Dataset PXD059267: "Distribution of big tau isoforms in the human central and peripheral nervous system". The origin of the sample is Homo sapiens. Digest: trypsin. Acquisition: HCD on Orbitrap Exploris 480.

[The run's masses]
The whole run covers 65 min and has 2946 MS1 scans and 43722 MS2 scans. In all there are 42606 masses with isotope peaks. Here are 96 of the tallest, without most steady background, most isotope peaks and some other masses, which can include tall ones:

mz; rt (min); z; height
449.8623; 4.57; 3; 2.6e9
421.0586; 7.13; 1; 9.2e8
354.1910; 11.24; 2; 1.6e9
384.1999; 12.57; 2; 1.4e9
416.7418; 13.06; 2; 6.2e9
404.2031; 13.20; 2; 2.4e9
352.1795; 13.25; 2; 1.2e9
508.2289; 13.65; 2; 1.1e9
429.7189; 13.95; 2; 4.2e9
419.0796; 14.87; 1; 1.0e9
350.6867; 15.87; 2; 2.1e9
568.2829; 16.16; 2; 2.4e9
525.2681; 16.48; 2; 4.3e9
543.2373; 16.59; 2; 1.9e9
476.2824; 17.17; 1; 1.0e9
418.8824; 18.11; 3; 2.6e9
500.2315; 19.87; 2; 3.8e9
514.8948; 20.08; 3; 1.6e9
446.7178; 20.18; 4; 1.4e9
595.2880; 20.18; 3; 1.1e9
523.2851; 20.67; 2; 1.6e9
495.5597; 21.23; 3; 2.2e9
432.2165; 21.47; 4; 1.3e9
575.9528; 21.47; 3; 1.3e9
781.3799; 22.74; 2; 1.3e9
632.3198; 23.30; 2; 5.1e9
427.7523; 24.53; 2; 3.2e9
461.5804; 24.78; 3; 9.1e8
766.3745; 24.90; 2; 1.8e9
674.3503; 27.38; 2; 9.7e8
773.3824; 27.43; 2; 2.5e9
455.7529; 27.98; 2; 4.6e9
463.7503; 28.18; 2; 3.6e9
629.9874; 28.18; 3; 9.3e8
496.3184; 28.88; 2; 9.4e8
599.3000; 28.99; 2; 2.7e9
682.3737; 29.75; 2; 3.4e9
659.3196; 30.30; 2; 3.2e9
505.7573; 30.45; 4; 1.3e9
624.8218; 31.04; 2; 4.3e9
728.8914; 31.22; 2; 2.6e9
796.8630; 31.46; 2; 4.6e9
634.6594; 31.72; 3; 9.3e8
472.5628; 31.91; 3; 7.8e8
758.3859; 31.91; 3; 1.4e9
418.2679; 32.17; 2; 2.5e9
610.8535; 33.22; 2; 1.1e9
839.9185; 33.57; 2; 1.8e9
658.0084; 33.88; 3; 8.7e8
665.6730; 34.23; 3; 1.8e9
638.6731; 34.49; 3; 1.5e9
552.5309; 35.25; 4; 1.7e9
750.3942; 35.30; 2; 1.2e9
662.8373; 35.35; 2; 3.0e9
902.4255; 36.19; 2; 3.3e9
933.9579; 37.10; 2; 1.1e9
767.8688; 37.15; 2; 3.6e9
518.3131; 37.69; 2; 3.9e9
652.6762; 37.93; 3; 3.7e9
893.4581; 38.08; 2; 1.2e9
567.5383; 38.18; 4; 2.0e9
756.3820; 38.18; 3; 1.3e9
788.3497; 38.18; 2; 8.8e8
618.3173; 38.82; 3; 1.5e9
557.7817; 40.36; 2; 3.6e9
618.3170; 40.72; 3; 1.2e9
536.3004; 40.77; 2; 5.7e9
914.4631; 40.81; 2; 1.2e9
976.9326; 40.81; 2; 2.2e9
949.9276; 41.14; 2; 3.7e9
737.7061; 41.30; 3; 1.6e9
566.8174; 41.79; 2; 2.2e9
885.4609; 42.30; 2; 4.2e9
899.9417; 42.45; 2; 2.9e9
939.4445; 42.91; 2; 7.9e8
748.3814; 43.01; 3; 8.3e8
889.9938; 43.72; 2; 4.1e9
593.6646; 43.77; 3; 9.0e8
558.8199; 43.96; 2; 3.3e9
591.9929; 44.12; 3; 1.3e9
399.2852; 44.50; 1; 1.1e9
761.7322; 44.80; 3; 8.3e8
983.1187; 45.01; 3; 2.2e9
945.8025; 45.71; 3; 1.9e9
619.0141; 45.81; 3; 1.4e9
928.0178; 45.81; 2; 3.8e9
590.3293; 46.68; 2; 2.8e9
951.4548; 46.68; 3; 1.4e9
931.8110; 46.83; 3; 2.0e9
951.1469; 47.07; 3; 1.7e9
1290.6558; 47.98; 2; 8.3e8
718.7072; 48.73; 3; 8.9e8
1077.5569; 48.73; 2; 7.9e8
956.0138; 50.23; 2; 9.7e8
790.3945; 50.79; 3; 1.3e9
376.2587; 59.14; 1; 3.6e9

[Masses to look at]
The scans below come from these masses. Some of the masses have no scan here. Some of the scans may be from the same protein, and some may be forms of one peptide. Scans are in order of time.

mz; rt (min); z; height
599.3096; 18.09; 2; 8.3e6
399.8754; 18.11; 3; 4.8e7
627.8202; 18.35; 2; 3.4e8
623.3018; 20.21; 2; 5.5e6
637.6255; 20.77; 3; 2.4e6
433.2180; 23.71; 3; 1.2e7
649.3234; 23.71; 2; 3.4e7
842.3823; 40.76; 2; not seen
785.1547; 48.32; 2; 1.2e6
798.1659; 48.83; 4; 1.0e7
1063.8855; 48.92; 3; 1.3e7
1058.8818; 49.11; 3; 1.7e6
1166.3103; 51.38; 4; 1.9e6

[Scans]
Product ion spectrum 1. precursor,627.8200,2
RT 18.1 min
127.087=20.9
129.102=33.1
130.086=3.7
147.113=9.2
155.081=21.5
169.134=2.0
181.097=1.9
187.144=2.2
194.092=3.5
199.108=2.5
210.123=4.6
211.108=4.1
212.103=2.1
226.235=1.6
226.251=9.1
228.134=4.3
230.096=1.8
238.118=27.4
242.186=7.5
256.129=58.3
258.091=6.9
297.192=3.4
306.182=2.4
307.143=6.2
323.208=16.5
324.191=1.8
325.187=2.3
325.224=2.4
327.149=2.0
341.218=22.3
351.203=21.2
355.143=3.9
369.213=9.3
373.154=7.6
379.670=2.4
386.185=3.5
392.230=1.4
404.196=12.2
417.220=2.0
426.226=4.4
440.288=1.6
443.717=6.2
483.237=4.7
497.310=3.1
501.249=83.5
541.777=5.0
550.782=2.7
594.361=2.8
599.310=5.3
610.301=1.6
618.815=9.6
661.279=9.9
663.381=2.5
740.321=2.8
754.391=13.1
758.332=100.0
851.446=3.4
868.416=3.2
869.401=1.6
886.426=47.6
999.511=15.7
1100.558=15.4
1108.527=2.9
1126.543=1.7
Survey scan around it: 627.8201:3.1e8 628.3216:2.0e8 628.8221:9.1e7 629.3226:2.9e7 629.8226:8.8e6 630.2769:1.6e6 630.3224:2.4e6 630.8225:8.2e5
Possible peptides:
1) GPTIKPC(cam)PPC(cam)K: almost certain
Peaks accounted for:
* 147.11 = y1
* 307.14 = y2
* 404.20 = y3
* 501.25 = y4
* 661.28 = y5
* 758.33 = y6
* 379.67 = y6++
* 886.43 = y7
* 443.72 = y7++
* 999.51 = y8
* 1100.56 = y9
* 550.78 = y9++
* 599.31 = y10++
* 155.08 = b2
* 256.13 = b3
* 369.21 = b4
* 497.31 = b5
* 594.36 = b6
* 754.39 = b7
* 851.45 = b8
* 426.23 = b8++
* 1108.53 = b10
* 129.10 = y1-H2O
* 130.09 = y1-NH3
* 386.19 = y3-H2O
* 483.24 = y4-H2O
* 869.40 = y7-NH3
* 541.78 = y9-H2O++
* 238.12 = b3-H2O
* 351.20 = b4-H2O
* 417.22 = b8-H2O++
* 127.09 = a2
* 228.13 = a3
* 341.22 = a4
* 618.82 = precursor-H2O++
* 181.10 = internal PT-H2O
* 199.11 = internal PT
* 230.10 = internal PC(cam)-CO
* 242.19 = internal IK
* 258.09 = internal PC(cam)
* 355.14 = internal PC(cam)P
* 440.29 = internal PTIK

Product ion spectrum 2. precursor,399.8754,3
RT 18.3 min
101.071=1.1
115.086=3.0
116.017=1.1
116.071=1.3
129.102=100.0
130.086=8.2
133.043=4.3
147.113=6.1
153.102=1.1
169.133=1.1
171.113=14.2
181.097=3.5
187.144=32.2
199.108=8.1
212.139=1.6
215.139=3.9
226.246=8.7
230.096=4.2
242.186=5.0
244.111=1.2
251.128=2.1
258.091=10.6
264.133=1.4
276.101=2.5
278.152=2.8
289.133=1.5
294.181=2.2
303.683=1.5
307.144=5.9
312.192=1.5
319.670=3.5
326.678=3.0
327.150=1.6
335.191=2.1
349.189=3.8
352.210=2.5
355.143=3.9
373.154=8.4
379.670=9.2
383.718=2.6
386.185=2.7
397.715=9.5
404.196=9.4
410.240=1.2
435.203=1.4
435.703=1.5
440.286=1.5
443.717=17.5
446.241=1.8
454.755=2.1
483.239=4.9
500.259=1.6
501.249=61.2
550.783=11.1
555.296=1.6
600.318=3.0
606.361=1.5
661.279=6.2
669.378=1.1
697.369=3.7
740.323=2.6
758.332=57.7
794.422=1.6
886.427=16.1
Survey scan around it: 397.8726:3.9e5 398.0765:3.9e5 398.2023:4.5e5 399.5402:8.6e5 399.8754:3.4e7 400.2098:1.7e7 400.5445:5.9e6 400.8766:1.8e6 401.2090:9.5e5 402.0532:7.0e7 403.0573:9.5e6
Compared with scan 1, the neutral mass is about 57.02 Da lighter. Shared peaks include scan 1's y3, y4, y5, y6, y6++, y7, y7++ and y9++. Moved by the same mass: scan 1's b3 to 199.11 (b2 here), b4 to 312.19 (b3 here), b5 to 440.29 (b4 here), b7 to 697.37 (b6 here), b8 to 794.42 (b7 here).
Possible peptides:
1) PTIKPC(cam)PPC(cam)K: almost certain
Peaks accounted for:
* 147.11 = y1
* 307.14 = y2
* 404.20 = y3
* 501.25 = y4
* 251.13 = y4++
* 661.28 = y5
* 758.33 = y6
* 379.67 = y6++
* 886.43 = y7
* 443.72 = y7++
* 500.26 = y8++
* 550.78 = y9++
* 199.11 = b2
* 312.19 = b3
* 440.29 = b4
* 697.37 = b6
* 349.19 = b6++
* 794.42 = b7
* 397.72 = b7++
* 446.24 = b8++
* 129.10 = y1-H2O
* 130.09 = y1-NH3
* 289.13 = y2-H2O
* 386.19 = y3-H2O
* 483.24 = y4-H2O
* 435.20 = y7-NH3++
* 181.10 = b2-H2O
* 294.18 = b3-H2O
* 171.11 = a2
* 669.38 = a6
* 187.14 = internal TI-CO
* 215.14 = internal TI
* 230.10 = internal PC(cam)-CO
* 242.19 = internal IK
* 258.09 = internal PC(cam)
* 355.14 = internal PC(cam)P
* 133.04 = immonium C(cam)
* 435.70 = y7-NH3++ iso1

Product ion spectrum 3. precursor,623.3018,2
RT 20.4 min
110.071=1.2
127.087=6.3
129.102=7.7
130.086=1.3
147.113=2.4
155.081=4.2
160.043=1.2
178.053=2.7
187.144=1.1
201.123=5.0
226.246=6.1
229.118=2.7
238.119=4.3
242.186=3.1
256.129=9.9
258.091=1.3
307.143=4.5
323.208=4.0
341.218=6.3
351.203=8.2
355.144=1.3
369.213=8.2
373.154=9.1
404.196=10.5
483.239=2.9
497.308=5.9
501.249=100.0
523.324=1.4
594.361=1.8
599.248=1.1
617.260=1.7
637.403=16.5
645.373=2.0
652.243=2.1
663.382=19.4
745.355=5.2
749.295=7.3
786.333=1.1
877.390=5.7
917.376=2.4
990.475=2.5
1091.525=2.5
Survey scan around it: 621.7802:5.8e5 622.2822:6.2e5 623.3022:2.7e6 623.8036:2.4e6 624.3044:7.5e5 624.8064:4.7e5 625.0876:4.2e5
Relative to scan 1, the neutral mass is about 9.04 Da lighter. Recurring here: that scan's b3, b4, b5, b6, y1, y2, y3 and y4. Moved by the same mass: that scan's b7 to 745.36, y5 to 652.24, y6 to 749.30, y7 to 877.39, y8 to 990.48.
Possible peptides:
1) GPTIKPC(triox)PPC(cam)K: highly likely
Peaks accounted for:
* 147.11 = y1
* 307.14 = y2
* 404.20 = y3
* 501.25 = y4
* 652.24 = y5
* 749.30 = y6
* 877.39 = y7
* 990.48 = y8
* 1091.53 = y9
* 155.08 = b2
* 256.13 = b3
* 369.21 = b4
* 497.31 = b5
* 594.36 = b6
* 745.36 = b7
* 129.10 = y1-H2O
* 130.09 = y1-NH3
* 483.24 = y4-H2O
* 238.12 = b3-H2O
* 351.20 = b4-H2O
* 127.09 = a2
* 341.22 = a4
* 242.19 = internal IK
* 258.09 = internal PC(cam)
* 355.14 = internal PPC(cam)

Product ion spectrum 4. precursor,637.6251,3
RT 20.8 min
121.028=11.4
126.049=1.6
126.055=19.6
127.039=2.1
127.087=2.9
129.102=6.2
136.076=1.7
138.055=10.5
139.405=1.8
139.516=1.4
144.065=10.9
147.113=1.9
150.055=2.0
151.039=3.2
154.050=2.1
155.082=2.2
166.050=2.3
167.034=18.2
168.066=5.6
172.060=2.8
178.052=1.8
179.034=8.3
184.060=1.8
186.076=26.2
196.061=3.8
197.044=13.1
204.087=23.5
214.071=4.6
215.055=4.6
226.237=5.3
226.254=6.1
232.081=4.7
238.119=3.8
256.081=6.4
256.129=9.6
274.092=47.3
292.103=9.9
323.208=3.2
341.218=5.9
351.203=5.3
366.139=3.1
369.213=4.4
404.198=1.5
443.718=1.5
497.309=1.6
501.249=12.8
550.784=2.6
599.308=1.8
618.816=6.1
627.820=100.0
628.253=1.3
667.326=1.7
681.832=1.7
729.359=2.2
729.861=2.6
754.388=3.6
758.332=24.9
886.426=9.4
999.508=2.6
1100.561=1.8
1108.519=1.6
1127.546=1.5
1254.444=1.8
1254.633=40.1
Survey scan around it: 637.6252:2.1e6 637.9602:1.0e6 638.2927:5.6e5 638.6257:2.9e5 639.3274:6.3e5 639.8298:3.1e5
Possible peptides:
1) GPT(O-HexNAc1Hex1NeuAc1)IKPC(cam)PPC(cam)K: highly likely
Peaks accounted for:
* 147.11 = y1
* 404.20 = y3
* 501.25 = y4
* 758.33 = y6
* 886.43 = y7
* 443.72 = y7++
* 999.51 = y8
* 1100.56 = y9
* 550.78 = y9++
* 599.31 = y10++
* 155.08 = b2
* 256.13 = b3
* 369.21 = b4
* 497.31 = b5
* 754.39 = b7
* 1108.52 = b10
* 129.10 = y1-H2O
* 238.12 = b3-H2O
* 351.20 = b4-H2O
* 127.09 = a2
* 341.22 = a4
* 138.06 = HexNAc fragment
* 144.07 = HexNAc fragment
* 168.07 = HexNAc-2H2O
* 186.08 = HexNAc-H2O
* 204.09 = HexNAc
* 274.09 = NeuAc-H2O
* 292.10 = NeuAc
* 366.14 = HexHexNAc
* 627.82 = Y0++
* 729.36 = Y1++
* 1254.63 = Y0
* 729.86 = Y1++ iso1

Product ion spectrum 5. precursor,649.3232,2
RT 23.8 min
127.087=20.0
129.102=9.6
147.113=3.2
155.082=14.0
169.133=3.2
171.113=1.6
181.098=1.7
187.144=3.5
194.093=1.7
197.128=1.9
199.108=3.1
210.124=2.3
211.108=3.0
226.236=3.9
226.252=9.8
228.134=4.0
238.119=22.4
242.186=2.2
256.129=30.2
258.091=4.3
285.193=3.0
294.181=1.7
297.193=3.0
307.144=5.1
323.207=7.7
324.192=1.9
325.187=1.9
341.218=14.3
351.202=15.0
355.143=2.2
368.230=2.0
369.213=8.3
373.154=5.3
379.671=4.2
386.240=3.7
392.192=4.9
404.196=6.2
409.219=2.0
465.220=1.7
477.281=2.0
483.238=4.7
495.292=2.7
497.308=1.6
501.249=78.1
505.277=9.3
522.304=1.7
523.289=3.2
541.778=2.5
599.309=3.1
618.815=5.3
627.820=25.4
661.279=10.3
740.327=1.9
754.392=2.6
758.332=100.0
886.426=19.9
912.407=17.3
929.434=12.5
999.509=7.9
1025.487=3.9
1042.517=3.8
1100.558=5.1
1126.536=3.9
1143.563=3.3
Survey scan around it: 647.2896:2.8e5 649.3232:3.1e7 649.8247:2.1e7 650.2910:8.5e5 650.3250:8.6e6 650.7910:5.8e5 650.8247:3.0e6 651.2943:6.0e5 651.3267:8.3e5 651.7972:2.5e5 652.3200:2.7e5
Against scan 1, the neutral mass is about 43.01 Da heavier. Recurring here: that scan's b4, y1, y2, y3, y4, y5, y6 and y6++. Moved by the same mass, divided by the ion's charge: scan 1's y7 to 929.43, y7++ to 465.22, y8 to 1042.52, y9 to 1143.56.
Possible peptides:
1) GPTIK(carb)PC(cam)PPC(cam)K: highly likely
Peaks accounted for:
* 147.11 = y1
* 307.14 = y2
* 404.20 = y3
* 501.25 = y4
* 661.28 = y5
* 758.33 = y6
* 379.67 = y6++
* 929.43 = y7
* 465.22 = y7++
* 1042.52 = y8
* 1143.56 = y9
* 155.08 = b2
* 256.13 = b3
* 369.21 = b4
* 129.10 = y1-H2O
* 483.24 = y4-H2O
* 912.41 = y7-NH3
* 1025.49 = y8-NH3
* 1126.54 = y9-NH3
* 238.12 = b3-H2O
* 351.20 = b4-H2O
* 522.30 = b5-H2O
* 523.29 = b5-NH3
* 127.09 = a2
* 228.13 = a3
* 341.22 = a4
* 171.11 = internal PT-CO
* 181.10 = internal PT-H2O
* 199.11 = internal PT
* 258.09 = internal PC(cam)
* 285.19 = internal IK(carb)
* 355.14 = internal PC(cam)P
* 368.23 = internal TIK(carb)-H2O
* 386.24 = internal TIK(carb)

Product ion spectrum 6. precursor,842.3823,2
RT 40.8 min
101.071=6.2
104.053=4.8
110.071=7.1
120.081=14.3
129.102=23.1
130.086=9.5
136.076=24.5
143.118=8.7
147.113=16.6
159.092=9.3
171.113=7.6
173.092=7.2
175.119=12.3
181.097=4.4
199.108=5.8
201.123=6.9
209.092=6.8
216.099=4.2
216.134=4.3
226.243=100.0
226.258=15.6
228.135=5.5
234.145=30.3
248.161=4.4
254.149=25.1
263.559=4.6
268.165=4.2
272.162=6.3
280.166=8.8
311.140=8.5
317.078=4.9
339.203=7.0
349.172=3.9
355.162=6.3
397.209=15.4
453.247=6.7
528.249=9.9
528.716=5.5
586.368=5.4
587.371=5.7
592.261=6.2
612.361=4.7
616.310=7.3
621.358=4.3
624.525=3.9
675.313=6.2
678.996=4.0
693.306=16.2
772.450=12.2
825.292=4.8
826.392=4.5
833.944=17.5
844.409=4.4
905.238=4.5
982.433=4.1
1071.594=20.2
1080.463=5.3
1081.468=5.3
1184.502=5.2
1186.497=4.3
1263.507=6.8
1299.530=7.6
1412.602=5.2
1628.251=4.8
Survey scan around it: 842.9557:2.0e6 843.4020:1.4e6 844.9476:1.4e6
Possible peptides:
1) ATVLDSDGSYFMYSK: almost certain
Peaks accounted for:
* 147.11 = y1
* 234.15 = y2
* 397.21 = y3
* 528.25 = y4
* 675.31 = y5
* 982.43 = y8
* 1184.50 = y10
* 1299.53 = y11
* 1412.60 = y12
* 173.09 = b2
* 272.16 = b3
* 129.10 = y1-H2O
* 130.09 = y1-NH3
* 216.13 = y2-H2O
* 254.15 = b3-H2O
* 104.05 = immonium M
* 120.08 = immonium F
* 136.08 = immonium Y

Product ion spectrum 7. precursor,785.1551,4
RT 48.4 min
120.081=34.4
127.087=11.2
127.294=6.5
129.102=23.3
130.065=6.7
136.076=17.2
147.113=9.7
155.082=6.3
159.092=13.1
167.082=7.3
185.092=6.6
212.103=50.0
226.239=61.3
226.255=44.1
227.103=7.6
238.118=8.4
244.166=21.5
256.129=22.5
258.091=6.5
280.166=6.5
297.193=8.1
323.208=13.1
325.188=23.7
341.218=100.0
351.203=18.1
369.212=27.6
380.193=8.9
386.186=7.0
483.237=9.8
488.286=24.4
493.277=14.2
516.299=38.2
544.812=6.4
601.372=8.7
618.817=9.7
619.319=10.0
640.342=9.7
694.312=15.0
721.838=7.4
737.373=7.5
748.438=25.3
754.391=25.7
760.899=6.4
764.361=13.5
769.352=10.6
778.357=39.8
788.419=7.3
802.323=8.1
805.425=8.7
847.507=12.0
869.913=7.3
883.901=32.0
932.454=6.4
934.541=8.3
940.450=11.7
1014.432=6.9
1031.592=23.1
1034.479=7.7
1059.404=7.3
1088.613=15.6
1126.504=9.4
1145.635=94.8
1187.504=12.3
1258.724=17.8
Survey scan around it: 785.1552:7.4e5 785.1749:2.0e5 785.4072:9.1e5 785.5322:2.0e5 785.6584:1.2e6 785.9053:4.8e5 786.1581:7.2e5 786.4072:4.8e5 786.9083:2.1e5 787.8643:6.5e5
Relative to scan 3, this peptide measures about 1892.00 Da heavier. Shared peaks include scan 3's b2, b3, b4 and y1.
Possible peptides:
1) GPTIKPC(cam)PPC(cam)KC(triox)PAPNLLGGPSVFIFPPK: highly likely
Peaks accounted for:
* 147.11 = y1
* 244.17 = y2
* 341.22 = y3
* 488.29 = y4
* 601.37 = y5
* 748.44 = y6
* 847.51 = y7
* 934.54 = y8
* 1031.59 = y9
* 516.30 = y9++
* 1088.61 = y10
* 544.81 = y10++
* 1145.64 = y11
* 1258.72 = y12
* 155.08 = b2
* 256.13 = b3
* 369.21 = b4
* 754.39 = b7
* 618.82 = b11++
* 694.31 = b12++
* 778.36 = b14++
* 883.90 = b16++
* 940.45 = b17++
* 129.10 = y1-H2O
* 323.21 = y3-H2O
* 238.12 = b3-H2O
* 351.20 = b4-H2O
* 769.35 = b14-H2O++
* 127.09 = a2
* 167.08 = internal PS-H2O
* 185.09 = internal PS
* 212.10 = internal PN
* 258.09 = internal PC(cam)
* 325.19 = internal PNL
* 380.19 = internal PAPN
* 386.19 = internal KPC(cam)
* 483.24 = internal KPC(cam)P
* 493.28 = internal PAPNL
* 120.08 = immonium F
* 619.32 = b11++ iso1

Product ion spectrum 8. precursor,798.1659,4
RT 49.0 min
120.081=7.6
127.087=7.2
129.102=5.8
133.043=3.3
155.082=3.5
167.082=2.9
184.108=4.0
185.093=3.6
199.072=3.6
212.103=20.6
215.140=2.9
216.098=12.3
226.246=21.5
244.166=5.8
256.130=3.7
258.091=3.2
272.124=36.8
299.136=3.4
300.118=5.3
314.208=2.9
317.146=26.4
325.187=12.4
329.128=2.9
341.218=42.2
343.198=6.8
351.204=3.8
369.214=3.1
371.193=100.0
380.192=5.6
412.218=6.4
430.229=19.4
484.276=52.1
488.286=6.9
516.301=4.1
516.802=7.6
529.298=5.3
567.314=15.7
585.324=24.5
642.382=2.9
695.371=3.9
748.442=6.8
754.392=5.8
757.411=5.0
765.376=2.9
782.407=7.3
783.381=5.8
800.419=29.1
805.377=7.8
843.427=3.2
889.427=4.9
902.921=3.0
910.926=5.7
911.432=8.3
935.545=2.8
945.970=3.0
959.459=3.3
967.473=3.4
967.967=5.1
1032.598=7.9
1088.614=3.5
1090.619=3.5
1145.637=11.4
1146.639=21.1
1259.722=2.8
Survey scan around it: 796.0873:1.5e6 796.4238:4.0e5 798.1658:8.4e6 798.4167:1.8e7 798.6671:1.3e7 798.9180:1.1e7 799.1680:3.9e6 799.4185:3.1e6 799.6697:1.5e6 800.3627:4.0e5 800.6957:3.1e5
Possible peptides: none found

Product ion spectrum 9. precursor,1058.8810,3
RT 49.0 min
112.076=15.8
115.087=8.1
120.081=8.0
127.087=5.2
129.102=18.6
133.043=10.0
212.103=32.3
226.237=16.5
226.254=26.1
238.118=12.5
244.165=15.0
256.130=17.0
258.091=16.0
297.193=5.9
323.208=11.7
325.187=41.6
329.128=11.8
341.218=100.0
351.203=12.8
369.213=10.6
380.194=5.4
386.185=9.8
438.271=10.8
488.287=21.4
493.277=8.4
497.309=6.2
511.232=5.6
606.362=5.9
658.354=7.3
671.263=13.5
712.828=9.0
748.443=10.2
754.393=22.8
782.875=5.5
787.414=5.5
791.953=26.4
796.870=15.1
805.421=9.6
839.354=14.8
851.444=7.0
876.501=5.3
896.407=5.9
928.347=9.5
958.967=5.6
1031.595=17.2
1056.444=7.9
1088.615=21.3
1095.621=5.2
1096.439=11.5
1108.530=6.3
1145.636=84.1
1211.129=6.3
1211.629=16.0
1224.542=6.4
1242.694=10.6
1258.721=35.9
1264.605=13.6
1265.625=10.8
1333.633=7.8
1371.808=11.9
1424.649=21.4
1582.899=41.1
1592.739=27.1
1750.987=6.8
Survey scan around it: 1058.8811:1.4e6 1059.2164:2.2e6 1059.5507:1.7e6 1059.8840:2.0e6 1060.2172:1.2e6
Compared with scan 7, this peptide measures about 37.03 Da heavier. Shared peaks include that scan's y2, y3, y4, y6, y9, y10, y11 and y12. Shifted by that mass, divided by the ion's charge: that scan's b12++ to 712.83, b14++ to 796.87, b17++ to 958.97.
Possible peptides:
1) GPTIKPC(cam)PPC(cam)K(fo)C(cam)PAPNLLGGPSVFIFPPK: highly likely
Peaks accounted for:
* 244.17 = y2
* 341.22 = y3
* 488.29 = y4
* 748.44 = y6
* 1031.60 = y9
* 1088.62 = y10
* 1145.64 = y11
* 1258.72 = y12
* 1371.81 = y13
* 1582.90 = y15
* 791.95 = y15++
* 1750.99 = y17
* 1211.13 = y22++
* 256.13 = b3
* 369.21 = b4
* 497.31 = b5
* 754.39 = b7
* 851.44 = b8
* 1108.53 = b10
* 1424.65 = b12
* 712.83 = b12++
* 1592.74 = b14
* 796.87 = b14++
* 958.97 = b17++
* 129.10 = y1-H2O
* 323.21 = y3-H2O
* 238.12 = b3-H2O
* 351.20 = b4-H2O
* 127.09 = a2
* 212.10 = internal PN
* 258.09 = internal PC(cam)
* 325.19 = internal PNL
* 329.13 = internal C(cam)PA
* 380.19 = internal PAPN
* 386.19 = internal KPC(cam)
* 438.27 = internal PNLL
* 493.28 = internal PAPNL
* 511.23 = internal PPC(cam)K(fo)
* 606.36 = internal PAPNLL
* 671.26 = internal PPC(cam)K(fo)C(cam)
* 120.08 = immonium F
* 133.04 = immonium C(cam)
* 1211.63 = y22++ iso1

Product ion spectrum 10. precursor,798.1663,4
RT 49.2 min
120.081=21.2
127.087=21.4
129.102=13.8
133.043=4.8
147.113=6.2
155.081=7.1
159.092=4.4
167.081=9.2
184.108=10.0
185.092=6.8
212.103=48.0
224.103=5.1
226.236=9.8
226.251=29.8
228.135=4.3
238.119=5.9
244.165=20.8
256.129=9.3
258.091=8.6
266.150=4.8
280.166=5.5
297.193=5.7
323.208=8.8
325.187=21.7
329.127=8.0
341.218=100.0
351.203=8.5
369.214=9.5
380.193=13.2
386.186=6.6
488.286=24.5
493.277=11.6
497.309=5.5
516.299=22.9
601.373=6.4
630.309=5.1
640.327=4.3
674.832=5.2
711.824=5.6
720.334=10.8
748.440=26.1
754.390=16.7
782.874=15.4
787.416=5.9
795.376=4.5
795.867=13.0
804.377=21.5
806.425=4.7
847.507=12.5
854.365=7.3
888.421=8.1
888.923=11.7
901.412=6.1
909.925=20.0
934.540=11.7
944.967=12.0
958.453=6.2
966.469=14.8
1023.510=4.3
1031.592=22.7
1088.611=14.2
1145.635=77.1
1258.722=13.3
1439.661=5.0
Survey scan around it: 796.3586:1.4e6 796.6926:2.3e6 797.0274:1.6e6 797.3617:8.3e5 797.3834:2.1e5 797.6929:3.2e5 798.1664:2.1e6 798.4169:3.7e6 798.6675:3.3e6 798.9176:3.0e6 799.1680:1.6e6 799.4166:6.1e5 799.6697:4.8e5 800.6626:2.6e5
Relative to scan 5, the neutral mass is about 1892.00 Da heavier. Shared peaks include that scan's b2, b3, b4 and y1.
Possible peptides:
1) GPTIKPC(cam)PPC(cam)K(carb)C(cam)PAPNLLGGPSVFIFPPK: more likely than not
Peaks accounted for:
* 147.11 = y1
* 244.17 = y2
* 341.22 = y3
* 488.29 = y4
* 601.37 = y5
* 748.44 = y6
* 847.51 = y7
* 934.54 = y8
* 1031.59 = y9
* 516.30 = y9++
* 1088.61 = y10
* 1145.64 = y11
* 1258.72 = y12
* 155.08 = b2
* 256.13 = b3
* 369.21 = b4
* 497.31 = b5
* 754.39 = b7
* 1439.66 = b12
* 720.33 = b12++
* 804.38 = b14++
* 909.93 = b16++
* 966.47 = b17++
* 129.10 = y1-H2O
* 323.21 = y3-H2O
* 238.12 = b3-H2O
* 351.20 = b4-H2O
* 711.82 = b12-NH3++
* 795.38 = b14-H2O++
* 795.87 = b14-NH3++
* 901.41 = b16-NH3++
* 127.09 = a2
* 228.14 = a3
* 167.08 = internal PS-H2O
* 184.11 = internal PN-CO
* 185.09 = internal PS
* 212.10 = internal PN
* 258.09 = internal PC(cam)
* 266.15 = internal PAP
* 325.19 = internal PNL
* 329.13 = internal C(cam)PA
* 380.19 = internal PAPN
* 386.19 = internal KPC(cam)
* 493.28 = internal PAPNL
* 120.08 = immonium F
* 133.04 = immonium C(cam)

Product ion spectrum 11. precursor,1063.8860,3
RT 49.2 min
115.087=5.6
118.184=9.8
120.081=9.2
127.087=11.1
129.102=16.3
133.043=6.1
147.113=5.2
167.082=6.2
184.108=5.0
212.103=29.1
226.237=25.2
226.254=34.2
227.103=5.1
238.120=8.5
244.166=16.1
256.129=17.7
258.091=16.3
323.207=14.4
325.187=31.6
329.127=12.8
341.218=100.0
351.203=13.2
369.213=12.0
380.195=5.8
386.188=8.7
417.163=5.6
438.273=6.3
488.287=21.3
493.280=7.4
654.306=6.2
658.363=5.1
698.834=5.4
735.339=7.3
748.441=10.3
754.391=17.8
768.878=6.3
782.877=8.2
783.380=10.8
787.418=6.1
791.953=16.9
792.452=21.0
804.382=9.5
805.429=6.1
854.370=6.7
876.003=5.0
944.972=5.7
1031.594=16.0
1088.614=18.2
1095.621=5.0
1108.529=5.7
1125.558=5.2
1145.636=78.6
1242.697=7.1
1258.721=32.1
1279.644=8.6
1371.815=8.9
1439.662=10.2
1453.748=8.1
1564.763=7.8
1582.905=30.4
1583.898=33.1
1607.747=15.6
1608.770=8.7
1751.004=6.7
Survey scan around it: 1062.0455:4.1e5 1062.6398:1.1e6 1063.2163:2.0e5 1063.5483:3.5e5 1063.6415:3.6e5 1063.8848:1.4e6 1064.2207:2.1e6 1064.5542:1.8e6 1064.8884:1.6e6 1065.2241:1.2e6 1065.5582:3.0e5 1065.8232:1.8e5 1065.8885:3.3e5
Compared with scan 5, this peptide measures about 1892.00 Da heavier. The peaks in common include that scan's b3, b4 and y1.
Possible peptides:
1) GPTIKPC(cam)PPC(cam)K(carb)C(cam)PAPNLLGGPSVFIFPPK: highly likely
Peaks accounted for:
* 147.11 = y1
* 244.17 = y2
* 341.22 = y3
* 488.29 = y4
* 748.44 = y6
* 1031.59 = y9
* 1088.61 = y10
* 1145.64 = y11
* 1258.72 = y12
* 1371.82 = y13
* 1582.91 = y15
* 791.95 = y15++
* 1751.00 = y17
* 876.00 = y17++
* 256.13 = b3
* 369.21 = b4
* 754.39 = b7
* 1108.53 = b10
* 1439.66 = b12
* 1607.75 = b14
* 804.38 = b14++
* 129.10 = y1-H2O
* 323.21 = y3-H2O
* 238.12 = b3-H2O
* 351.20 = b4-H2O
* 127.09 = a2
* 184.11 = internal PN-CO
* 212.10 = internal PN
* 258.09 = internal PC(cam)
* 325.19 = internal PNL
* 329.13 = internal C(cam)PA
* 380.20 = internal PAPN
* 386.19 = internal KPC(cam)
* 438.27 = internal PNLL
* 493.28 = internal PAPNL
* 120.08 = immonium F
* 133.04 = immonium C(cam)
* 792.45 = y15++ iso1
* 1583.90 = y15 iso1

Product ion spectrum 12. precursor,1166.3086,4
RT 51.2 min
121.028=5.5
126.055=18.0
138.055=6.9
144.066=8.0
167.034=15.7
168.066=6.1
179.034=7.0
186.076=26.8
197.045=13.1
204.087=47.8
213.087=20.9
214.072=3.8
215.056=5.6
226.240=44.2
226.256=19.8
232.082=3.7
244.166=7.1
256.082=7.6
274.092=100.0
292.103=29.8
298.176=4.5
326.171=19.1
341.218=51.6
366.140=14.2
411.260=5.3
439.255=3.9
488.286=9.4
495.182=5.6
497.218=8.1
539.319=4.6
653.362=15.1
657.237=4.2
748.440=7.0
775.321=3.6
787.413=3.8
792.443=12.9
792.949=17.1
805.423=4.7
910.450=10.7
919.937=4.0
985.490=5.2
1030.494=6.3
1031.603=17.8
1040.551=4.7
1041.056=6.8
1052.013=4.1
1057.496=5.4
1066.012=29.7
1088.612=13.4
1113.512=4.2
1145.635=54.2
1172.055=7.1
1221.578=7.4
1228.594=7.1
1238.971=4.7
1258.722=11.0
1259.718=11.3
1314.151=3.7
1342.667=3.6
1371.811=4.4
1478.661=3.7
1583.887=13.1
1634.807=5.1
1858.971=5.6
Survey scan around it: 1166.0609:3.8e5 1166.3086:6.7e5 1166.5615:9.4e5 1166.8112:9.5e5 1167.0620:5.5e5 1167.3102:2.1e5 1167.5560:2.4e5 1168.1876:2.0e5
Possible peptides: no peptide assigned

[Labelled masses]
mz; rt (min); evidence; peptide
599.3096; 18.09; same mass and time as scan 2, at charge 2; PTIKPC(cam)PPC(cam)K
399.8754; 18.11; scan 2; PTIKPC(cam)PPC(cam)K
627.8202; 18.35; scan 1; GPTIKPC(cam)PPC(cam)K
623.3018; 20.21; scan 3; GPTIKPC(triox)PPC(cam)K
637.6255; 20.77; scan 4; GPT(O-HexNAc1Hex1NeuAc1)IKPC(cam)PPC(cam)K
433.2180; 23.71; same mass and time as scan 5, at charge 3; GPTIK(carb)PC(cam)PPC(cam)K
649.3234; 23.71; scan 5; GPTIK(carb)PC(cam)PPC(cam)K
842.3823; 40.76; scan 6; ATVLDSDGSYFMYSK
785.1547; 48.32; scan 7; GPTIKPC(cam)PPC(cam)KC(triox)PAPNLLGGPSVFIFPPK
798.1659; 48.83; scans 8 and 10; GPTIKPC(cam)PPC(cam)K(carb)C(cam)PAPNLLGGPSVFIFPPK (uncertain)
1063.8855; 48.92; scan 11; GPTIKPC(cam)PPC(cam)K(carb)C(cam)PAPNLLGGPSVFIFPPK
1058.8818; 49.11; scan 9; GPTIKPC(cam)PPC(cam)K(fo)C(cam)PAPNLLGGPSVFIFPPK
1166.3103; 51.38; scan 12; unknown